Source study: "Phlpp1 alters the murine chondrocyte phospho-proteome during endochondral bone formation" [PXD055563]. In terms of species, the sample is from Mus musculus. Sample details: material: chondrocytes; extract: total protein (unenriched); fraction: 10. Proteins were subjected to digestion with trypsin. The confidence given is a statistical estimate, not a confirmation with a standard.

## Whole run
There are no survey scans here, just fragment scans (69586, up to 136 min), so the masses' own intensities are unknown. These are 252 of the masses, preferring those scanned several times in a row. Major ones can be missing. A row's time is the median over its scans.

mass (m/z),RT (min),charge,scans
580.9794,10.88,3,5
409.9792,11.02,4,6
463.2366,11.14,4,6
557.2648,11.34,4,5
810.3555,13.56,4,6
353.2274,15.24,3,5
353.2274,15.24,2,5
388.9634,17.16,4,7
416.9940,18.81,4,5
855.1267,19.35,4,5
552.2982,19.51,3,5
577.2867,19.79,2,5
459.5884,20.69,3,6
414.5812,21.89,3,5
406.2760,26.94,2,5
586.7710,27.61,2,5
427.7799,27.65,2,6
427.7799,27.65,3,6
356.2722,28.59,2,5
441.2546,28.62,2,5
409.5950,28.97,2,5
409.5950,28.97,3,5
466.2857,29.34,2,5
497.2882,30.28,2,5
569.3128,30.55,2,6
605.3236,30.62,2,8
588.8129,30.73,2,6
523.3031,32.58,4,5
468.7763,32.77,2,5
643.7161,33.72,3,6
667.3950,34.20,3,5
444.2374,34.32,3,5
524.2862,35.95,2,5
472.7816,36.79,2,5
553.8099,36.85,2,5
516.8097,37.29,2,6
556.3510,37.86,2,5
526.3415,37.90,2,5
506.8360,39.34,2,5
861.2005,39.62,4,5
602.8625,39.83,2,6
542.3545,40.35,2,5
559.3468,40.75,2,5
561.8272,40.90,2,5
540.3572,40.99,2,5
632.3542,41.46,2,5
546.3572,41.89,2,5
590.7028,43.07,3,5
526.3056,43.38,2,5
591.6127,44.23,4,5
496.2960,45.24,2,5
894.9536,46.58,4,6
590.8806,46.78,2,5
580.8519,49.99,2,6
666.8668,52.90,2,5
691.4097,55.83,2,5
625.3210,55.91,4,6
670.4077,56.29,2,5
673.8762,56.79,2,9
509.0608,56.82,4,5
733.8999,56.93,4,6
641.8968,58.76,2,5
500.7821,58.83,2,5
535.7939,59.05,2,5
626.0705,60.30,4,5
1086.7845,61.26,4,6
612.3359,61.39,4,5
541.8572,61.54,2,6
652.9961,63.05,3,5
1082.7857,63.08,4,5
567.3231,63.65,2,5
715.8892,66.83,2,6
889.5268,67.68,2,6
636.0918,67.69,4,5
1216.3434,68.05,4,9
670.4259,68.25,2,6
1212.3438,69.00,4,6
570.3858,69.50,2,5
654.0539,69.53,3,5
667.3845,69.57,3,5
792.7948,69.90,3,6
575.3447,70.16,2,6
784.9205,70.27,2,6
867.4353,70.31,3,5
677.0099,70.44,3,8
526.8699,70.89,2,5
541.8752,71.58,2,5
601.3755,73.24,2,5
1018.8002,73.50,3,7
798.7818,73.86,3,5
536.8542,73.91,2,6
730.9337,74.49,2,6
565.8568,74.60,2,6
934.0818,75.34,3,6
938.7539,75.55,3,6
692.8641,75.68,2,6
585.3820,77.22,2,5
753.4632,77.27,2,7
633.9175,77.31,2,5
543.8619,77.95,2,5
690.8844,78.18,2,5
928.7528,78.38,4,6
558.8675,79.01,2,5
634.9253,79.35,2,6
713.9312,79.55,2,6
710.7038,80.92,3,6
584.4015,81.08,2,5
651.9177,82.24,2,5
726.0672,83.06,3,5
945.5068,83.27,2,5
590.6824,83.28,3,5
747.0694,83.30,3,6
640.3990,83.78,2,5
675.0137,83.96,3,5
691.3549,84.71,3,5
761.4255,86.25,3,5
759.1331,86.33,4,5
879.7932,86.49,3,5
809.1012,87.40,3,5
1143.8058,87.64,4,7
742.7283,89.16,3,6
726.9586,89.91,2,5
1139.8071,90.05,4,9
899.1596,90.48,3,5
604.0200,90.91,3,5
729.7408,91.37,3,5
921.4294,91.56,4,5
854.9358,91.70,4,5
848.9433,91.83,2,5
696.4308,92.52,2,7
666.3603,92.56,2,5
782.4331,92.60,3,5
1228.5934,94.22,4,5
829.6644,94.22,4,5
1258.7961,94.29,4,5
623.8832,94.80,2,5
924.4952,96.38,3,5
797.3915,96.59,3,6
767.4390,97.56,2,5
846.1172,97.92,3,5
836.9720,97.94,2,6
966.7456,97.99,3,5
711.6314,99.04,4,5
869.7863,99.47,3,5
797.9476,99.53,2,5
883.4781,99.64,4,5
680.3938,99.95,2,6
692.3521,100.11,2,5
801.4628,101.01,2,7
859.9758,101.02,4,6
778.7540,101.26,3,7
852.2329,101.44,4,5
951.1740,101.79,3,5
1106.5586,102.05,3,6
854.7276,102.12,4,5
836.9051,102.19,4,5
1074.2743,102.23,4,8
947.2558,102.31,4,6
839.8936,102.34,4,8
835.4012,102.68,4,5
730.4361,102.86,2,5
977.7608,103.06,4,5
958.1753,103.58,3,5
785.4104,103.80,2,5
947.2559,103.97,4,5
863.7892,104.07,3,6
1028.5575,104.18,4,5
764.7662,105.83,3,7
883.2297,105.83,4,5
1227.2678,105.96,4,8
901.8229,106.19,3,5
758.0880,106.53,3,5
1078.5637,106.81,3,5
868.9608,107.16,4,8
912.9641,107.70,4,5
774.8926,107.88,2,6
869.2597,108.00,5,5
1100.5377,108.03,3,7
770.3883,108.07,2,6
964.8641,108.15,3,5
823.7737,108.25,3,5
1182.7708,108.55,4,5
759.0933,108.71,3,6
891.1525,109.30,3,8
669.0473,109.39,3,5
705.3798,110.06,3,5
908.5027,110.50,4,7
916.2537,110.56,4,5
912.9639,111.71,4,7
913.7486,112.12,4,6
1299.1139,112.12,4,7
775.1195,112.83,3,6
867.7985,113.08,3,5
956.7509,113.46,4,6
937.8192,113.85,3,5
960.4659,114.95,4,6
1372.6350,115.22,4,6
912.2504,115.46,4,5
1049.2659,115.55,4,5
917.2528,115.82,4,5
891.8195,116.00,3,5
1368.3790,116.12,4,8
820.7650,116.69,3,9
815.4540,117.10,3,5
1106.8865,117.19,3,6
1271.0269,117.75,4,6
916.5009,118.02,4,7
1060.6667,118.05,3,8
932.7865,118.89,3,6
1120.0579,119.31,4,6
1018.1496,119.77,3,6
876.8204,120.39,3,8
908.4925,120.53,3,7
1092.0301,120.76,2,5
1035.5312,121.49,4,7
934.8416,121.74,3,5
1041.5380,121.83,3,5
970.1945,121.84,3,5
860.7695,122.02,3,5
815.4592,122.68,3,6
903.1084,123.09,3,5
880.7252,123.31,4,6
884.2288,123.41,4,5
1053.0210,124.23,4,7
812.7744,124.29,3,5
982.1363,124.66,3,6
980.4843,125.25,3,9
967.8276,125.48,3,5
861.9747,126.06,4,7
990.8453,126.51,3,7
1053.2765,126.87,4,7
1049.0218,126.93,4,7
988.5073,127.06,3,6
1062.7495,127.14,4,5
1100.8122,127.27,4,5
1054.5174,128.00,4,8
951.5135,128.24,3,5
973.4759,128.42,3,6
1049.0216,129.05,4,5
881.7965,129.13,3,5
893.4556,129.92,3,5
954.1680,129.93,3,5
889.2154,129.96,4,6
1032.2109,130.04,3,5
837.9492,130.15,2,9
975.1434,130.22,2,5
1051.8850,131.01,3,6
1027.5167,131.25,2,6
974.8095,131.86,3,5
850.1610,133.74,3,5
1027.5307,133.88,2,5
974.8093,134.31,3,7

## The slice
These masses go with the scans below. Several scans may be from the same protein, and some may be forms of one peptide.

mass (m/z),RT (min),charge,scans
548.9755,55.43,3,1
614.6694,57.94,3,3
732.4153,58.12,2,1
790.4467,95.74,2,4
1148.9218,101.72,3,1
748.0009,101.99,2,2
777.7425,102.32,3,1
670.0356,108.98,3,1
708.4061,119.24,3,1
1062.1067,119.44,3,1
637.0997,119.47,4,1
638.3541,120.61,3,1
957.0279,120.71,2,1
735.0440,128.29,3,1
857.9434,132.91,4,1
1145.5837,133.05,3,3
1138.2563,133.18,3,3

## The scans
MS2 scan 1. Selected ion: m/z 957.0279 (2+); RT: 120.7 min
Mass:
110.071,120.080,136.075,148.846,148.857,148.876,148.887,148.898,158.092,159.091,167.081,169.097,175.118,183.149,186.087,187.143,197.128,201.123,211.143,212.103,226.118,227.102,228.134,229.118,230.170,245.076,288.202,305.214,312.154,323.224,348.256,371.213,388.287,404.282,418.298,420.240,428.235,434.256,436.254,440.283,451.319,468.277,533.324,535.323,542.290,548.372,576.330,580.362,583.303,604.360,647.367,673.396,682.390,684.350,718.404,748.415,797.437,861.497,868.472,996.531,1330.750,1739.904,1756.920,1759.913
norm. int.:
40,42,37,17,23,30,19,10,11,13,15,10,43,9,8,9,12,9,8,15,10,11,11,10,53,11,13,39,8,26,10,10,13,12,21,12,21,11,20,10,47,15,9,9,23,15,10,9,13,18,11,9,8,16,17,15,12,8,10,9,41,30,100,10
Interpreted peaks: {"y_1+ +R": 175.118, "y_2+ +I": 288.202, "y_6+": 673.396, "y_12+": 1330.750, "b_1+ +[TMTpro]-Y": 468.277, "b_2+ +D": 583.303, "b_3+ +T": 684.350, "b_4+ +L": 797.437, "b_5+ +A": 868.472, "b_6+ +Q": 996.531, "y_1-NH3+": 158.092, "a_1+": 440.283, "imm Y": 136.075, "intact tag": 305.214}
Proposed sequence: [TMTpro]-YDTLAQMLTLGNIR
Reliability: 99%

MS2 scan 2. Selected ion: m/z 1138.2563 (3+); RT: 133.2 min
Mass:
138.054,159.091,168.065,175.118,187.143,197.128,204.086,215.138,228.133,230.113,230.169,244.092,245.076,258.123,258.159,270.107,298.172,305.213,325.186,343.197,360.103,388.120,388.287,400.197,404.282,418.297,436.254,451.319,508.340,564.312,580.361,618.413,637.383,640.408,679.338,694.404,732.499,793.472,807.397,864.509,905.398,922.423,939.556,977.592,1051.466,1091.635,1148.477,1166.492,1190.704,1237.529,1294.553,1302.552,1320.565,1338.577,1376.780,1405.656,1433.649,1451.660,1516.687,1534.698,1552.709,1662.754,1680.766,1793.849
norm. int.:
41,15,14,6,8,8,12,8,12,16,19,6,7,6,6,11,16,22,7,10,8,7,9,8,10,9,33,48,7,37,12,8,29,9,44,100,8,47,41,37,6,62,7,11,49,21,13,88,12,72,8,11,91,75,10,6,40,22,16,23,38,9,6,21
Interpreted peaks: {"y_1+ +K[TMTpro]": 451.319, "y_2+ +E": 580.361, "y_3+ +G": 637.383, "y_4+ +G": 694.404, "y_5+ +V": 793.472, "y_6+ +A": 864.509, "y_7+ +L": 977.592, "y_8+ +N": 1091.635, "y_9+ +V": 1190.704, "y_10+ +W": 1376.780, "b_1+ +[TMTpro]-M": 436.254, "b_2+ +Q": 564.312, "b_3+ +D": 679.338, "b_4+ +Q": 807.397, "b_5+ +D": 922.423, "b_6+ +E": 1051.466, "b_7+ +D": 1166.492, "b_8+ +A": 1237.529, "b_9+ +T": 1338.577, "b_10+ +L": 1451.660, "b_11+ +T": 1552.709, "b_12+ +Q": 1680.766, "b_13+ +L": 1793.849, "b_5-NH3+": 905.398, "b_7-H2O+": 1148.477, "b_9-H2O+": 1320.565, "b_10-H2O+": 1433.649, "b_11-H2O+": 1534.698, "b_12-H2O+": 1662.754, "int TL-CO": 187.143, "int TL-H2O": 197.128, "int TL": 215.138, "int NL": 228.133, "int TQ": 230.113, "int QD": 244.092, "int DE": 245.076, "int AW": 258.123, "int LTQ-H2O": 325.186, "int LTQ": 343.197, "int DED": 360.103, "int WVN": 400.197, "imm W": 159.091, "intact tag": 305.213}
Proposed sequence: [TMTpro]-MQDQDEDATLTQLATAWVNLAVGGEK[TMTpro]
Reliability: 99%

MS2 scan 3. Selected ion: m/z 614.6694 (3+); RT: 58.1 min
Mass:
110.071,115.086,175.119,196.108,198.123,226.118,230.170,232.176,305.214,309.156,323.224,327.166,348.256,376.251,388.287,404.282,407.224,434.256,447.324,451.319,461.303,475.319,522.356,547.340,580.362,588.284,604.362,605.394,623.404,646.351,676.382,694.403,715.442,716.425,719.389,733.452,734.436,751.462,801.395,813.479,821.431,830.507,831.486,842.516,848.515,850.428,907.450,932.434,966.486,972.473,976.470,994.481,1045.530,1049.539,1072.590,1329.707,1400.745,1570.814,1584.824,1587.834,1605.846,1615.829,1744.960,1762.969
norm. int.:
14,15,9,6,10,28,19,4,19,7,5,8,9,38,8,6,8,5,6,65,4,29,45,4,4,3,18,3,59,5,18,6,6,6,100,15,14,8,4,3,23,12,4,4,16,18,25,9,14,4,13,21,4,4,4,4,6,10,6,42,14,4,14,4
Interpreted peaks: {"y_1+ +K[TMTpro]": 451.319, "y_2+ +A": 522.356, "y_3+ +T": 623.404, "y_4+ +Q": 751.462, "y_5+ +P": 848.515, "b_1+ +[TMTpro]-A": 376.251, "b_2+ +V": 475.319, "b_3+ +E": 604.362, "b_4+ +D": 719.389, "b_5+ +M": 850.428, "b_6+ +G": 907.450, "b_7+ +S": 994.481, "y_3-H2O+": 605.394, "y_4-H2O+": 733.452, "y_4-NH3+": 734.436, "y_5-H2O+": 830.507, "y_5-NH3+": 831.486, "b_7-H2O+": 976.470, "a_1+": 348.256, "a_2+": 447.324, "a_7+": 966.486, "int PQ-CO": 198.123, "int PQ": 226.118, "int PQT-H2O": 309.156, "int PQT": 327.166, "intact tag": 305.214}
Proposed sequence: [TMTpro]-AVEDMGSPQTAK[TMTpro]
Reliability: 99%

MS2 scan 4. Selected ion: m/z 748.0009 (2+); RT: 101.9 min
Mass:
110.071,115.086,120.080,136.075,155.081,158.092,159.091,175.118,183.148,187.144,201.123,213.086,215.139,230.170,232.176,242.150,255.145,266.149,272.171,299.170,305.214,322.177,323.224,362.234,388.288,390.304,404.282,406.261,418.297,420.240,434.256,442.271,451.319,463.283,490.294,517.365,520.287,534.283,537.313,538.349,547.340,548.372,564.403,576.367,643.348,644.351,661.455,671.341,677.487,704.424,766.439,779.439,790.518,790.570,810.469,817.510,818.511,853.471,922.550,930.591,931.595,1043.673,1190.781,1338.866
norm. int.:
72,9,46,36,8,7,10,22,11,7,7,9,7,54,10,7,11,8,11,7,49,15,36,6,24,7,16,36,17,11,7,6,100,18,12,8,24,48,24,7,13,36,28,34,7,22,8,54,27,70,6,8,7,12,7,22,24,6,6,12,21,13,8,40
Interpreted peaks: {"y_1+ +K[TMTpro]": 451.319, "y_2+ +L": 564.403, "y_3+ +L": 677.487, "y_4+ +I": 790.570, "b_1+ +[TMTpro]-T": 406.261, "b_2+ +G": 463.283, "b_3+ +I": 576.367, "b_4+ +Q": 704.424, "b_5+ +I": 817.510, "b_6+ +L": 930.591, "b_7+ +L": 1043.673, "a_3+": 548.372, "int GIQ": 299.170, "intact tag": 305.214, "b_5+ isotope": 818.511, "b_6+ isotope": 931.595}
Proposed sequence: [TMTpro]-TGIQILLK[TMTpro] via the M+1 peak
Reliability: 99%

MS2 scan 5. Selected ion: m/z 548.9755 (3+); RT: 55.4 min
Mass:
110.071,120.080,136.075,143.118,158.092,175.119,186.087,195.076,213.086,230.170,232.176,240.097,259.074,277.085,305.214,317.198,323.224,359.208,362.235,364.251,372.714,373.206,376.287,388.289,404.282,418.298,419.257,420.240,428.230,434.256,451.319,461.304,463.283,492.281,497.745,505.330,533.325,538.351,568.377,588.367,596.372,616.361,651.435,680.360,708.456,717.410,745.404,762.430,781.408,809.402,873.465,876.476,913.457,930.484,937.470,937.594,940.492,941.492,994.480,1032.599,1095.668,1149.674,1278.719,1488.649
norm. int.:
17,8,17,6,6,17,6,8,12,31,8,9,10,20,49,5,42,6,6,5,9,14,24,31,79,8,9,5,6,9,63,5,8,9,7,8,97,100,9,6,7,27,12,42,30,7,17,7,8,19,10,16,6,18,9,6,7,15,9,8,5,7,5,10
Interpreted peaks: {"y_1+ +K[TMTpro]": 451.319, "y_2+ +S": 538.351, "y_3+ +L": 651.435, "y_4+ +G": 708.456, "b_1+ +[TMTpro]-V": 404.282, "b_2+ +E": 533.325, "b_3+ +M[Oxidation]": 680.360, "b_4+ +E": 809.402, "b_6+ +QG": 994.480, "b_3-CH4SO+": 616.361, "b_4-CH4SO+": 745.404, "b_5-CH4SO+": 873.465, "b_6-CH4SO+": 930.484, "a_1+": 376.287, "a_2+": 505.330, "a_4+": 781.408, "int QG-CO": 158.092, "int QG": 186.087, "int EM[Oxidation]-H2O": 259.074, "int EM[Oxidation]": 277.085, "intact tag": 305.214}
Proposed sequence: [TMTpro]-VEM[Oxidation]EQGLSK[TMTpro]
Reliability: 99%

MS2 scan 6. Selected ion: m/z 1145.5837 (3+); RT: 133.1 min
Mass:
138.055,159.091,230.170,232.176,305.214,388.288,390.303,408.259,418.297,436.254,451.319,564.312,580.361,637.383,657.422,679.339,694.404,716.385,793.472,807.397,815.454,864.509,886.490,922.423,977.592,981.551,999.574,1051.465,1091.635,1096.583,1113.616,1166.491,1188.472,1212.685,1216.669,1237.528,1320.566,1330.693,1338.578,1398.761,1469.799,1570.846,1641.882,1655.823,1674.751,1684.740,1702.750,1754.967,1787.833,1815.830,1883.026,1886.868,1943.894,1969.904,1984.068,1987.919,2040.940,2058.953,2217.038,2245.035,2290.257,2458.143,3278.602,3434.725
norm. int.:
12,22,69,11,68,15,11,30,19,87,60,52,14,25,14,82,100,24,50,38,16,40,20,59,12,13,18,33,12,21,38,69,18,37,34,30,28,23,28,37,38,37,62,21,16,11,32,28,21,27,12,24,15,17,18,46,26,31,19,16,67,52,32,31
Interpreted peaks: no assignments
Proposed sequence: not identified

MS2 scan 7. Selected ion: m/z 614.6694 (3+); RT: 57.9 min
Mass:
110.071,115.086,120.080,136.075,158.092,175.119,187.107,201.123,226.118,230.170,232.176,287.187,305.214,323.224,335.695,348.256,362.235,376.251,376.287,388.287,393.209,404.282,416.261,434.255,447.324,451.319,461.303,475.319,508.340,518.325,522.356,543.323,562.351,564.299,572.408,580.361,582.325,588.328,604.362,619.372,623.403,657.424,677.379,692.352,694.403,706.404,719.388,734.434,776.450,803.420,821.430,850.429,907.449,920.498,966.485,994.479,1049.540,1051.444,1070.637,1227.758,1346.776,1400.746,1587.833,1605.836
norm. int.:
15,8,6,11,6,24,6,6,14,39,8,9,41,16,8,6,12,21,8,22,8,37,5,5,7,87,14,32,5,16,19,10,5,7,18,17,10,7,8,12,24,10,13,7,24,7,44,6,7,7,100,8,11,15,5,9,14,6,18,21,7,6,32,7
Same precursor as scan 3 and at about the same time. The peaks in common include that scan's b_3+, b_4+, b_5+, b_6+, b_7+, y_1+, y_2+ and y_3+.
Interpreted peaks: {"y_1+ +K[TMTpro]": 451.319, "y_2+ +A": 522.356, "y_3+ +T": 623.403, "b_1+ +[TMTpro]-A": 376.251, "b_2+ +V": 475.319, "b_3+ +E": 604.362, "b_4+ +D": 719.388, "b_5+ +M": 850.429, "b_6+ +G": 907.449, "b_7+ +S": 994.479, "y_4-NH3+": 734.434, "a_1+": 348.256, "a_2+": 447.324, "a_7+": 966.485, "intact tag": 305.214}
Proposed sequence: [TMTpro]-AVEDMGSPQTAK[TMTpro]
Reliability: 99%
Looks chimeric with: [TMTpro]-VGGTSDVEVNEK[TMTpro], charge 3, m/z 614.67; its peaks: b_2+ 461.303, b_3+ 518.325, y_2+ 580.361, b_4+ 619.372, y_3+ 694.403, b_5+ 706.404, b_6+ 821.430, b_7+ 920.498, b_8+ 1049.540

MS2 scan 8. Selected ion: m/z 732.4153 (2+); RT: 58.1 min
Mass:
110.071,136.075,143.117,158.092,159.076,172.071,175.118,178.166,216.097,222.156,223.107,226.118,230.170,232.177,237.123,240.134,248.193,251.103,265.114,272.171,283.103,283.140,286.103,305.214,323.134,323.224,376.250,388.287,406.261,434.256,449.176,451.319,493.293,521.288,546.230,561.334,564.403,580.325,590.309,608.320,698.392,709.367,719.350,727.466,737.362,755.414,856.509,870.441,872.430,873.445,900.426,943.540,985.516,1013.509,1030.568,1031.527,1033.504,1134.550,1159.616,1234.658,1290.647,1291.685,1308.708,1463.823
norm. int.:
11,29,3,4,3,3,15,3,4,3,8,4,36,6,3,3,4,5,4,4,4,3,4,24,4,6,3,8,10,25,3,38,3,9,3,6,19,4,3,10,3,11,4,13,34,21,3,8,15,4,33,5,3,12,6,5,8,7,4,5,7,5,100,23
Interpreted peaks: {"y_1+ +K[TMTpro]": 451.319, "y_2+ +L": 564.403, "y_3+ +Y": 727.466, "y_4+ +E": 856.509, "y_5+ +S": 943.540, "y_6+ +S": 1030.568, "b_1+ +[TMTpro]-E": 434.256, "b_2+ +S": 521.288, "b_3+ +S": 608.320, "b_4+ +E": 737.362, "b_5+ +Y": 900.426, "b_6+ +L": 1013.509, "b_3-H2O+": 590.309, "b_4-H2O+": 719.350, "a_1+": 406.261, "a_2+": 493.293, "a_3+": 580.325, "a_4+": 709.367, "a_5+": 872.430, "a_6+": 985.516, "p+": 1463.823, "imm Y": 136.075, "intact tag": 305.214}
Proposed sequence: [TMTpro]-ESSEYLK[TMTpro]
Reliability: 99%

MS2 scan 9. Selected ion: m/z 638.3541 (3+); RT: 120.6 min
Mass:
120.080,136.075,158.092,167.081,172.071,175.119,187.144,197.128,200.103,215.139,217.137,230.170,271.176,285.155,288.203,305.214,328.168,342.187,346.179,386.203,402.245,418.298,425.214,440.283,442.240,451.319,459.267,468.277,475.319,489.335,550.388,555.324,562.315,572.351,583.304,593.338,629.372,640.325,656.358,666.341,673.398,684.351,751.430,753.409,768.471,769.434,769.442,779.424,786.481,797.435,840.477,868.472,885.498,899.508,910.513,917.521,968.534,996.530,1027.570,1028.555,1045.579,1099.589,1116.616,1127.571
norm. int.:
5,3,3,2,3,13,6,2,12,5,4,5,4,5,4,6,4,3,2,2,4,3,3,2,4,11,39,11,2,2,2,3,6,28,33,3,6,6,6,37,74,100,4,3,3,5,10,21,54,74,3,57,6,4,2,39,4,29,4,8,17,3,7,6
Same neutral mass as scan 1, at another charge and at about the same time. Shared peaks include scan 1's b_2+, b_3+, b_4+, b_5+, b_6+, y_1+, y_2+ and y_6+.
Interpreted peaks: {"y_1+ +R": 175.119, "y_2+ +I": 288.203, "y_3+ +N": 402.245, "y_4+ +G": 459.267, "y_5+ +L": 572.351, "y_6+ +T": 673.398, "y_7+ +L": 786.481, "y_8+ +M": 917.521, "y_9+ +Q": 1045.579, "y_10+ +A": 1116.616, "b_1+ +[TMTpro]-Y": 468.277, "b_2+ +D": 583.304, "b_3+ +T": 684.351, "b_4+ +L": 797.435, "b_5+ +A": 868.472, "b_6+ +Q": 996.530, "b_7+ +M": 1127.571, "y_1-NH3+": 158.092, "y_2-NH3+": 271.176, "y_4-NH3+": 442.240, "y_5-NH3+": 555.324, "y_7-H2O+": 768.471, "y_8-H2O+": 899.508, "y_9-H2O+": 1027.570, "y_9-NH3+": 1028.555, "y_10-NH3+": 1099.589, "b_3-H2O+": 666.341, "b_4-H2O+": 779.424, "a_1+": 440.283, "a_3+": 656.358, "a_4+": 769.442, "a_5+": 840.477, "a_6+": 968.534, "int GN": 172.071, "int TL-CO": 187.144, "int TL-H2O": 197.128, "int AQ": 200.103, "int TL": 215.139, "int LGN": 285.155, "int MLT-H2O": 328.168, "int MLT": 346.179, "int TLGN": 386.203, "imm Y": 136.075, "intact tag": 305.214}
Proposed sequence: [TMTpro]-YDTLAQMLTLGNIR
Reliability: 99%

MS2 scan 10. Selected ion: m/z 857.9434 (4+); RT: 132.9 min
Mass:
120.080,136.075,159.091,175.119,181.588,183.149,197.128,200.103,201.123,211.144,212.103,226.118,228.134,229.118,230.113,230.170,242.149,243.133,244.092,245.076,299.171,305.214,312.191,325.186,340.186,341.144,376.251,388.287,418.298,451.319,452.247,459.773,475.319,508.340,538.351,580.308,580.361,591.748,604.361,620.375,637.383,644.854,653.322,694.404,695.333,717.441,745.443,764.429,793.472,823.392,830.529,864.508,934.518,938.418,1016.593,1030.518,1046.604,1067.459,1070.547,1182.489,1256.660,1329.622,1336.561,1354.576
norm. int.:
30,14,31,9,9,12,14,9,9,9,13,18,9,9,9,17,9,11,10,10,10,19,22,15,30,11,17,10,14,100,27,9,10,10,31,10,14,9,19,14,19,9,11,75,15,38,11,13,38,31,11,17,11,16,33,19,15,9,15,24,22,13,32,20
Against scan 2, the neutral mass is about 16.00 Da heavier. The peaks in common include that scan's y_1+, y_2+, y_3+, y_4+, y_5+ and y_6+. Moved by the same mass: scan 2's b_1+ to 452.247, b_2+ to 580.308, b_3+ to 695.333, b_4+ to 823.392, b_5+ to 938.418.
Interpreted peaks: {"y_1+ +K[TMTpro]": 451.319, "y_2+ +E": 580.361, "y_3+ +G": 637.383, "y_4+ +G": 694.404, "y_5+ +V": 793.472, "y_6+ +A": 864.508, "b_1+ +[TMTpro]-M[Oxidation]": 452.247, "b_2+ +Q": 580.308, "b_3+ +D": 695.333, "b_4+ +Q": 823.392, "b_5+ +D": 938.418, "b_6+ +E": 1067.459, "b_7+ +D": 1182.489, "b_9+ +AT": 1354.576, "b_9-H2O+": 1336.561, "int TQ-H2O": 212.103, "int NL": 228.134, "int TQ": 230.113, "int QL": 242.149, "int QD": 244.092, "int DE": 245.076, "int NLA": 299.171, "imm W": 159.091, "intact tag": 305.214}
Proposed sequence: [TMTpro]-M[Oxidation]QDQDEDATLTQLATAWVNLAVGGEK[TMTpro]
Reliability: 99%

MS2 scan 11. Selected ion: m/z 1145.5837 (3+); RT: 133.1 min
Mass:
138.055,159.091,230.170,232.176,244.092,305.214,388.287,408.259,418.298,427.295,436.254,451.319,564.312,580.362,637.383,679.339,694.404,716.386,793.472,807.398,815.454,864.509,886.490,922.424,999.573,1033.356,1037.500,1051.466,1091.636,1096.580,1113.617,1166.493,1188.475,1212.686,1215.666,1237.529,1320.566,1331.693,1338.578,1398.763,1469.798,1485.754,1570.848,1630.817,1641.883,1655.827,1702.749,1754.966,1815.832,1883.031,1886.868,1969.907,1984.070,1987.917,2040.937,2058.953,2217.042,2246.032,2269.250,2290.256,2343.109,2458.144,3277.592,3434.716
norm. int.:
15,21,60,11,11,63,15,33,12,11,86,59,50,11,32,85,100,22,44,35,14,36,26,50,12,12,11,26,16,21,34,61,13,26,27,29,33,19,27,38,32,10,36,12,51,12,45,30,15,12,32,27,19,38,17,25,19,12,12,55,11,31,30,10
Interpreted peaks: no assignments
Proposed sequence: none found

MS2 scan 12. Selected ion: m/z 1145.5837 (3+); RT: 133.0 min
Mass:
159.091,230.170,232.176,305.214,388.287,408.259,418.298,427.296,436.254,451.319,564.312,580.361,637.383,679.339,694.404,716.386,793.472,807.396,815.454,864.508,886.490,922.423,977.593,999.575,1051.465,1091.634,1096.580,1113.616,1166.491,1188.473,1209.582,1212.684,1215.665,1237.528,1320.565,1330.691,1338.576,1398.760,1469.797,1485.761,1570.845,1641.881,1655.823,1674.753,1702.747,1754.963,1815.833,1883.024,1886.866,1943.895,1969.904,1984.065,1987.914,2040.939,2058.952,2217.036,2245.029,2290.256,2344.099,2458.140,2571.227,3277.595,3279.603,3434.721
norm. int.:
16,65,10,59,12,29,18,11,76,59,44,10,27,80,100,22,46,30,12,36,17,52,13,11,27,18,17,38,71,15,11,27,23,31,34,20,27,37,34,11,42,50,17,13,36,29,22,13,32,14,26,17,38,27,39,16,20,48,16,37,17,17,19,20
Interpreted peaks: no assignments
Proposed sequence: unknown

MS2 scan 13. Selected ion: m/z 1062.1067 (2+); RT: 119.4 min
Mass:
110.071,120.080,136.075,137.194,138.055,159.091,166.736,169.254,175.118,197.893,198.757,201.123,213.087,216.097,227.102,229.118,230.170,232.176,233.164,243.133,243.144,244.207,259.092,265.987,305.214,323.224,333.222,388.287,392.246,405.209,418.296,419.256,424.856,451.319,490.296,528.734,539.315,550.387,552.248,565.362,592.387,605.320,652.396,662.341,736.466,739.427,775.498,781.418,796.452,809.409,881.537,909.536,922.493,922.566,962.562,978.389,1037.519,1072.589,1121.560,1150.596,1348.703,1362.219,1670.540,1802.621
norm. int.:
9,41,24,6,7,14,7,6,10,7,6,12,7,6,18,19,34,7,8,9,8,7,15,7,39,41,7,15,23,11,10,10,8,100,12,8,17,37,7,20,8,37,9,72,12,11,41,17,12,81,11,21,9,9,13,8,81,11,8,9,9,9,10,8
Interpreted peaks: {"y_1+ +K[TMTpro]": 451.319, "y_2+ +N": 565.362, "y_4+ +PL": 775.498, "y_5+ +F": 922.566, "b_1+ +[TMTpro]-S": 392.246, "b_2+ +F": 539.315, "b_3+ +L": 652.396, "b_4+ +S": 739.427, "b_5+ +G": 796.452, "b_6+ +L": 909.536, "b_7+ +Y": 1072.589, "b_9+ +EF": 1348.703, "a_6+": 881.537, "imm F": 120.080, "imm Y": 136.075, "intact tag": 305.214}
Proposed sequence: [TMTpro]-SFLSGLYEFPLNK[TMTpro]
Reliability: 99%

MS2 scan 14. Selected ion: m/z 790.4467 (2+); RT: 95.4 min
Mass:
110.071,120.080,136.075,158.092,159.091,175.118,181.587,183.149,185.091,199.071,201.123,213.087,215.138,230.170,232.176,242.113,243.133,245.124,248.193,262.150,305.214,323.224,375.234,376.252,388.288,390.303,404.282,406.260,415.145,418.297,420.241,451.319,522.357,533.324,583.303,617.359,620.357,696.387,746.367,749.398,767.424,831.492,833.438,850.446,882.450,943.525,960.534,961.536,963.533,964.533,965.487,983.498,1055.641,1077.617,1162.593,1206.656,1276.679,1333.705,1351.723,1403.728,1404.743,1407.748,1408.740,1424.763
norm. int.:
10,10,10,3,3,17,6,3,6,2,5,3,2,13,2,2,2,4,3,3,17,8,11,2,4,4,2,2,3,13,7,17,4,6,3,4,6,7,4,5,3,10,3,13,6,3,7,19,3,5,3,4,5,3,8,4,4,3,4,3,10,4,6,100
Interpreted peaks: {"y_1+ +R": 175.118, "y_2+ +S": 262.150, "y_3+ +I": 375.234, "y_5+ +LE": 617.359, "y_7+ +TL": 831.492, "y_8+ +E": 960.534, "y_10+ +SD": 1162.593, "b_1+ +[TMTpro]-L": 418.297, "b_3+ +SD": 620.357, "b_4+ +E": 749.398, "b_5+ +T": 850.446, "b_6+ +L": 963.533, "y_1-NH3+": 158.092, "y_2-NH3+": 245.124, "a_1+": 390.303, "intact tag": 305.214}
Proposed sequence: [TMTpro]-LSDETLLEISR
Reliability: 99%

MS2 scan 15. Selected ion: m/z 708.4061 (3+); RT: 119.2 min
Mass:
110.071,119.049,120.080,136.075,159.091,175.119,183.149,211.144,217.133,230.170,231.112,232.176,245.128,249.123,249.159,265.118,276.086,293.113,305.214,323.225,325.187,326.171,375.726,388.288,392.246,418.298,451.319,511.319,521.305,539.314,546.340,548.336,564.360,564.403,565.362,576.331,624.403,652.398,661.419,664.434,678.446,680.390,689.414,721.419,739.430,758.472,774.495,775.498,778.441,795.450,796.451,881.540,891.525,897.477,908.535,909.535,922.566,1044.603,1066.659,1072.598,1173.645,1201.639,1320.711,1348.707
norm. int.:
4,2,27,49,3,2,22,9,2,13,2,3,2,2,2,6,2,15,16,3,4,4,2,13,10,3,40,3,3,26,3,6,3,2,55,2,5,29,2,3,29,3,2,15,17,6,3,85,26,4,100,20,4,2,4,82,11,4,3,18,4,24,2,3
The same neutral mass as scan 13, in a different charge state and at about the same time. Recurring here: that scan's b_5+, b_6+, b_7+, b_9+, y_1+, y_2+, y_4+ and y_5+.
Interpreted peaks: {"y_1+ +K[TMTpro]": 451.319, "y_2+ +N": 565.362, "y_3+ +L": 678.446, "y_4+ +P": 775.498, "y_5+ +F": 922.566, "b_1+ +[TMTpro]-S": 392.246, "b_2+ +F": 539.314, "b_3+ +L": 652.398, "b_4+ +S": 739.430, "b_5+ +G": 796.451, "b_6+ +L": 909.535, "b_7+ +Y": 1072.598, "b_8+ +E": 1201.639, "b_9+ +F": 1348.707, "y_2-NH3+": 548.336, "y_3-NH3+": 661.419, "y_4-NH3+": 758.472, "b_2-H2O+": 521.305, "b_4-H2O+": 721.419, "b_5-H2O+": 778.441, "b_6-H2O+": 891.525, "a_2+": 511.319, "a_3+": 624.403, "a_6+": 881.540, "a_7+": 1044.603, "a_8+": 1173.645, "a_9+": 1320.711, "int PL-CO": 183.149, "int PL": 211.144, "int FP-CO": 217.133, "int FP": 245.128, "int YE-CO": 265.118, "int YE": 293.113, "int PLN": 325.187, "imm F": 120.080, "imm Y": 136.075, "intact tag": 305.214}
Proposed sequence: [TMTpro]-SFLSGLYEFPLNK[TMTpro]
Reliability: 99%

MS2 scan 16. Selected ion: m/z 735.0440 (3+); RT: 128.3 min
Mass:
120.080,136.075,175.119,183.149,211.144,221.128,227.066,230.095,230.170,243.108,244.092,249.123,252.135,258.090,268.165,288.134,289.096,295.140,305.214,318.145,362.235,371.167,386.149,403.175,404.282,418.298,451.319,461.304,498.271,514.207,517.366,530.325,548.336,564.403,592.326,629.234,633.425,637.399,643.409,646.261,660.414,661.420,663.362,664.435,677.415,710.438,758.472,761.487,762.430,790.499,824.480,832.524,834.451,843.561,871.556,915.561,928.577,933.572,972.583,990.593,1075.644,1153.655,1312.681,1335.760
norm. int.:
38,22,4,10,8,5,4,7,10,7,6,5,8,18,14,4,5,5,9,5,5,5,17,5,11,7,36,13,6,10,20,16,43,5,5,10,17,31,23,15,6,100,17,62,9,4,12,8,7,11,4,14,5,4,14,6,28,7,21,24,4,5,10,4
Interpreted peaks: {"y_5+": 646.261, "b_1+ +[TMTpro]-G": 362.235, "b_2+ +V": 461.304, "b_3+ +S": 548.336, "b_4+ +L": 661.420, "b_5+ +P": 758.472, "b_6+ +L": 871.556, "b_7+ +G": 928.577, "b_8+ +F": 1075.644, "y_2-H2O+": 243.108, "y_2-NH3+": 244.092, "y_3-H2O+": 371.167, "y_5-NH3+": 629.234, "b_3-H2O+": 530.325, "b_4-H2O+": 643.409, "a_4+": 633.425, "a_6+": 843.561, "int PLG": 268.165, "int PC[Carbamidomethyl]Q": 386.149, "int PC[Carbamidomethyl]QQ": 514.207, "imm F": 120.080, "intact tag": 305.214}
Proposed sequence: [TMTpro]-GVSLPLGFTFSFPC[Carbamidomethyl]QQN
Reliability: 99%

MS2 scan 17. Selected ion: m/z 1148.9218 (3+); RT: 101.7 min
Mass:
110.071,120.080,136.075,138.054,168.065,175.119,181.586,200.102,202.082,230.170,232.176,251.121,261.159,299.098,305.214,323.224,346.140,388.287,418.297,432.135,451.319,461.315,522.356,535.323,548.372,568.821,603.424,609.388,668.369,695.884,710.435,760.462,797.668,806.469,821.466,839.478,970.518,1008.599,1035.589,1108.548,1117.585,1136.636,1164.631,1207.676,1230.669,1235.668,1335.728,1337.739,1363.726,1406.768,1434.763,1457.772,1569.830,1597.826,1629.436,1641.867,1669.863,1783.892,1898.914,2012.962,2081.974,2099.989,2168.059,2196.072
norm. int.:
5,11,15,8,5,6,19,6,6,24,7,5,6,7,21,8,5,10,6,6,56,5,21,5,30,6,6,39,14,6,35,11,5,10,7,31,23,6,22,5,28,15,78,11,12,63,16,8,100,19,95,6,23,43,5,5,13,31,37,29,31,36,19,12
Interpreted peaks: {"y_1+ +K[TMTpro]": 451.319, "y_2+ +A": 522.356, "y_3+ +S": 609.388, "y_4+ +T": 710.435, "y_5+ +E": 839.478, "y_6+ +M": 970.518, "y_7+ +F": 1117.585, "y_8+ +L": 1230.669, "b_1+ +[TMTpro]-R": 461.315, "b_4+ +AVE": 760.462, "b_6+ +FQ": 1035.589, "b_7+ +E": 1164.631, "b_8+ +A": 1235.668, "b_9+ +Q": 1363.726, "b_10+ +A": 1434.763, "b_11+ +Y": 1597.826, "b_13+ +AD": 1783.892, "b_14+ +D": 1898.914, "b_15+ +N": 2012.962, "b_16+ +S": 2099.989, "y_5-H2O+": 821.466, "b_16-H2O+": 2081.974, "a_3+": 603.424, "a_7+": 1136.636, "a_8+": 1207.676, "a_9+": 1335.728, "a_10+": 1406.768, "a_11+": 1569.830, "int AQ": 200.102, "int NS": 202.082, "int LF": 261.159, "int DDNS": 432.135, "imm F": 120.080, "imm Y": 136.075, "intact tag": 305.214}
Proposed sequence: [TMTpro]-RAVEFQEAQAYADDNSLLFMETSAK[TMTpro] via the M+2 peak
Reliability: 99%

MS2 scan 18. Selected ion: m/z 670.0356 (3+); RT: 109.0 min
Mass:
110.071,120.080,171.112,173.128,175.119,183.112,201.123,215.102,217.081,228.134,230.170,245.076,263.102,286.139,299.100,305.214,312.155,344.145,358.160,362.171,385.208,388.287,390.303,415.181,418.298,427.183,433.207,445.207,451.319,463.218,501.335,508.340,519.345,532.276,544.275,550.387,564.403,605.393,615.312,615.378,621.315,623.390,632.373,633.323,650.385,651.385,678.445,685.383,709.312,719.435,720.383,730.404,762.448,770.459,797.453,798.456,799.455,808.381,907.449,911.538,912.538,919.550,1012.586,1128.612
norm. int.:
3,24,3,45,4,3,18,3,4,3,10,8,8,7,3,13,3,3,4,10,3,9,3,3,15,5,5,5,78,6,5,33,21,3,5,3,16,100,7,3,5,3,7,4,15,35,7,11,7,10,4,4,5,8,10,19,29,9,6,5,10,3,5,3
Interpreted peaks: {"y_1+ +K[TMTpro]": 451.319, "y_2+ +G": 508.340, "y_3+ +P": 605.393, "y_4+ +N": 719.435, "y_6+ +SL": 919.550, "b_2+ +TV": 201.123, "b_4+ +FD": 463.218, "b_6+ +VA": 633.323, "b_2-H2O+": 183.112, "b_4-H2O+": 445.207, "b_5-H2O+": 544.275, "b_6-H2O+": 615.312, "a_2+": 173.128, "int VA": 171.112, "int DV": 215.102, "int DE-CO": 217.081, "int LN": 228.134, "int DE": 245.076, "int FD": 263.102, "int DVA": 286.139, "int VDE": 344.145, "int DEL": 358.160, "int VFD": 362.171, "int DVAV": 385.208, "int AVDE": 415.181, "int FDVA": 433.207, "imm F": 120.080, "intact tag": 305.214}
Proposed sequence: TVFDVAVDELSLNPGK[TMTpro]
Reliability: 99%

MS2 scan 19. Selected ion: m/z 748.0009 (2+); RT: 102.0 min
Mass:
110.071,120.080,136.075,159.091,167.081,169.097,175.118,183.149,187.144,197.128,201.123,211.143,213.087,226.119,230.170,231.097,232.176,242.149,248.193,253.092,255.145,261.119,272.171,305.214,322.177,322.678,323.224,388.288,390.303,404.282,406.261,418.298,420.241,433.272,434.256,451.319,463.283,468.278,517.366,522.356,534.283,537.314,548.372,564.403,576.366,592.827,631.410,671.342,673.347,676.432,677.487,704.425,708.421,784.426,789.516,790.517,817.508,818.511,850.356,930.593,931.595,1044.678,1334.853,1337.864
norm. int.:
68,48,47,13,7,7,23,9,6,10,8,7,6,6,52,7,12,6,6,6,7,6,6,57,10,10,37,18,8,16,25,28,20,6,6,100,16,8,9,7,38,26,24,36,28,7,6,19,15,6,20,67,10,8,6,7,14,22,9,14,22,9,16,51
Interpreted peaks: {"y_1+ +K[TMTpro]": 451.319, "y_2+ +L": 564.403, "y_3+ +L": 677.487, "b_1+ +[TMTpro]-T": 406.261, "b_2+ +G": 463.283, "b_3+ +I": 576.366, "b_4+ +Q": 704.425, "b_5+ +I": 817.508, "b_6+ +L": 930.593, "a_3+": 548.372, "a_4+": 676.432, "a_5+": 789.516, "intact tag": 305.214, "a_5+ isotope": 790.517, "b_5+ isotope": 818.511, "b_6+ isotope": 931.595}
Proposed sequence: [TMTpro]-TGIQILLK[TMTpro] via the M+1 peak
Reliability: 99%

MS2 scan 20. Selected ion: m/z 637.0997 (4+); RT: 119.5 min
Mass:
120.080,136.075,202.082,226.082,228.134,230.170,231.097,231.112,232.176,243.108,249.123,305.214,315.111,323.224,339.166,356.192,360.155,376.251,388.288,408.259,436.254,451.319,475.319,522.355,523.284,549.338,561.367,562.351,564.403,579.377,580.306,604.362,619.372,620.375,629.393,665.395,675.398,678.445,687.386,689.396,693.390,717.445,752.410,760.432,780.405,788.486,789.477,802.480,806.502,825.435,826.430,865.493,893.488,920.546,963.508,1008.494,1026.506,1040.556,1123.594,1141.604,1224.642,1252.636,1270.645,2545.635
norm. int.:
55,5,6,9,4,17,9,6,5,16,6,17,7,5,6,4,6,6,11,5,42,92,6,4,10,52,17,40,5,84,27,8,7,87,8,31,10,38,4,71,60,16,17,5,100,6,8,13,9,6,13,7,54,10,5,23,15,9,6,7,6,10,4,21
Interpreted peaks: {"y_1+ +K[TMTpro]": 451.319, "y_2+ +Q": 579.377, "y_3+ +V": 678.445, "y_4+ +Q": 806.502, "y_5+ +N": 920.546, "y_13++": 963.508, "b_1+ +[TMTpro]-M": 436.254, "b_2+ +I": 549.338, "b_3+ +A": 620.375, "b_4+ +C[Carbamidomethyl]": 780.405, "b_5+ +L": 893.488, "b_6+ +F": 1040.556, "b_7+ +T": 1141.604, "b_8+ +E": 1270.645, "y_2-H2O+": 561.367, "y_2-NH3+": 562.351, "y_4-NH3+": 789.477, "b_7-H2O+": 1123.594, "b_8-H2O+": 1252.636, "a_1+": 408.259, "a_4+": 752.410, "a_5+": 865.493, "int LN": 228.134, "int TE": 231.097, "int FT-H2O": 231.112, "int NQ": 243.108, "int FT": 249.123, "int LNQ": 356.192, "imm F": 120.080, "intact tag": 305.214}
Proposed sequence: [TMTpro]-MIAC[Carbamidomethyl]LFTELNQNQVQK[TMTpro]
Reliability: 99%

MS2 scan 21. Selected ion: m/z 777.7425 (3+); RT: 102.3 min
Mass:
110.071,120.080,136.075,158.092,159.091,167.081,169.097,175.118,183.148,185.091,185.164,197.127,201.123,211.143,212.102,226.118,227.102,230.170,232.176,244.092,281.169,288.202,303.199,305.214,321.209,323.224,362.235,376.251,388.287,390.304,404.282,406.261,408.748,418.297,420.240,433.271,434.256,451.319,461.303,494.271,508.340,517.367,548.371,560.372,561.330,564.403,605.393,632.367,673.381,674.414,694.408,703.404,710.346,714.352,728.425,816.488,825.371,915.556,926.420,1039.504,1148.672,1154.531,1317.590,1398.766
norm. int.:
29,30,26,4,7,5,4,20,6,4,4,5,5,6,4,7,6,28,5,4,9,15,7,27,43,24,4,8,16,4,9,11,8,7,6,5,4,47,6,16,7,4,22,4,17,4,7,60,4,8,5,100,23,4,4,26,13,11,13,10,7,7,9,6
Interpreted peaks: {"y_1+ +R": 175.118, "y_4+ +TFA": 494.271, "y_6+ +TD": 710.346, "y_7+ +N[Deamidated]": 825.371, "y_8+ +T": 926.420, "y_9+ +I": 1039.504, "y_10+ +D": 1154.531, "y_11+ +Y": 1317.590, "b_1+ +[TMTpro]-G": 362.235, "b_2+ +A": 433.271, "b_3+ +Q": 561.330, "b_4+ +A": 632.367, "b_5+ +A": 703.404, "b_6+ +I": 816.488, "b_7+ +V": 915.556, "y_1-NH3+": 158.092, "imm F": 120.080, "imm Y": 136.075, "intact tag": 305.214}
Proposed sequence: [TMTpro]-GAQAAIVVYDITN[Deamidated]TDTFAR
Reliability: 99%

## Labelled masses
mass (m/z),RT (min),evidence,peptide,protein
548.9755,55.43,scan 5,[TMTpro]-VEM[Oxidation]EQGLSK[TMTpro],Hk2
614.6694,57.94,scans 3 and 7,[TMTpro]-AVEDMGSPQTAK[TMTpro],Cluh
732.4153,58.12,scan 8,[TMTpro]-ESSEYLK[TMTpro],Cluh
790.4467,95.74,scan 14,[TMTpro]-LSDETLLEISR,Hk2
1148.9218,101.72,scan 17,[TMTpro]-RAVEFQEAQAYADDNSLLFMETSAK[TMTpro] via the M+2 peak,Rab5c
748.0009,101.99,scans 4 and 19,[TMTpro]-TGIQILLK[TMTpro] via the M+1 peak,Cluh
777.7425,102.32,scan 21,[TMTpro]-GAQAAIVVYDITN[Deamidated]TDTFAR,Rab5c
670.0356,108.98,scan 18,TVFDVAVDELSLNPGK[TMTpro],Hk2
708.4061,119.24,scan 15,[TMTpro]-SFLSGLYEFPLNK[TMTpro],Trmt6
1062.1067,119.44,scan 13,[TMTpro]-SFLSGLYEFPLNK[TMTpro],Trmt6
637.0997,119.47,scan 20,[TMTpro]-MIAC[Carbamidomethyl]LFTELNQNQVQK[TMTpro],Hk2
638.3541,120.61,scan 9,[TMTpro]-YDTLAQMLTLGNIR,Trmt6
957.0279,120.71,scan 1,[TMTpro]-YDTLAQMLTLGNIR,Trmt6
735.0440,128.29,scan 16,[TMTpro]-GVSLPLGFTFSFPC[Carbamidomethyl]QQN,Hk2
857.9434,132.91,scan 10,[TMTpro]-M[Oxidation]QDQDEDATLTQLATAWVNLAVGGEK[TMTpro],Cope
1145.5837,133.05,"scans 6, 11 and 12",no label,-
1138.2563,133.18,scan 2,[TMTpro]-MQDQDEDATLTQLATAWVNLAVGGEK[TMTpro],Cope

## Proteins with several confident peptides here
- Scans 1, 9, 13 and 15: 2 peptides of tRNA (adenine(58)-N(1))-methyltransferase non-catalytic subunit TRM6 (Trmt6, Q8CE96). These scans cover residues 186-199 and 250-262 of its 497 residues.
- Scans 3, 4, 7, 8 and 19: 3 peptides of Clustered mitochondria protein homolog (Cluh, Q5SW19). These scans cover residues 939-946, 1191-1197 and 1294-1305 of its 1315 residues.
- Scans 5, 14, 16, 18 and 20: 5 peptides of Hexokinase-2 (Hk2, O08528). These scans cover residues 6-21, 31-41, 493-501, 593-609 and 723-738 of its 917 residues.
- Scans 17 and 21: 2 peptides of Ras-related protein Rab-5C (Rab5c, P35278). These scans cover residues 93-111 and 142-166 of its 216 residues.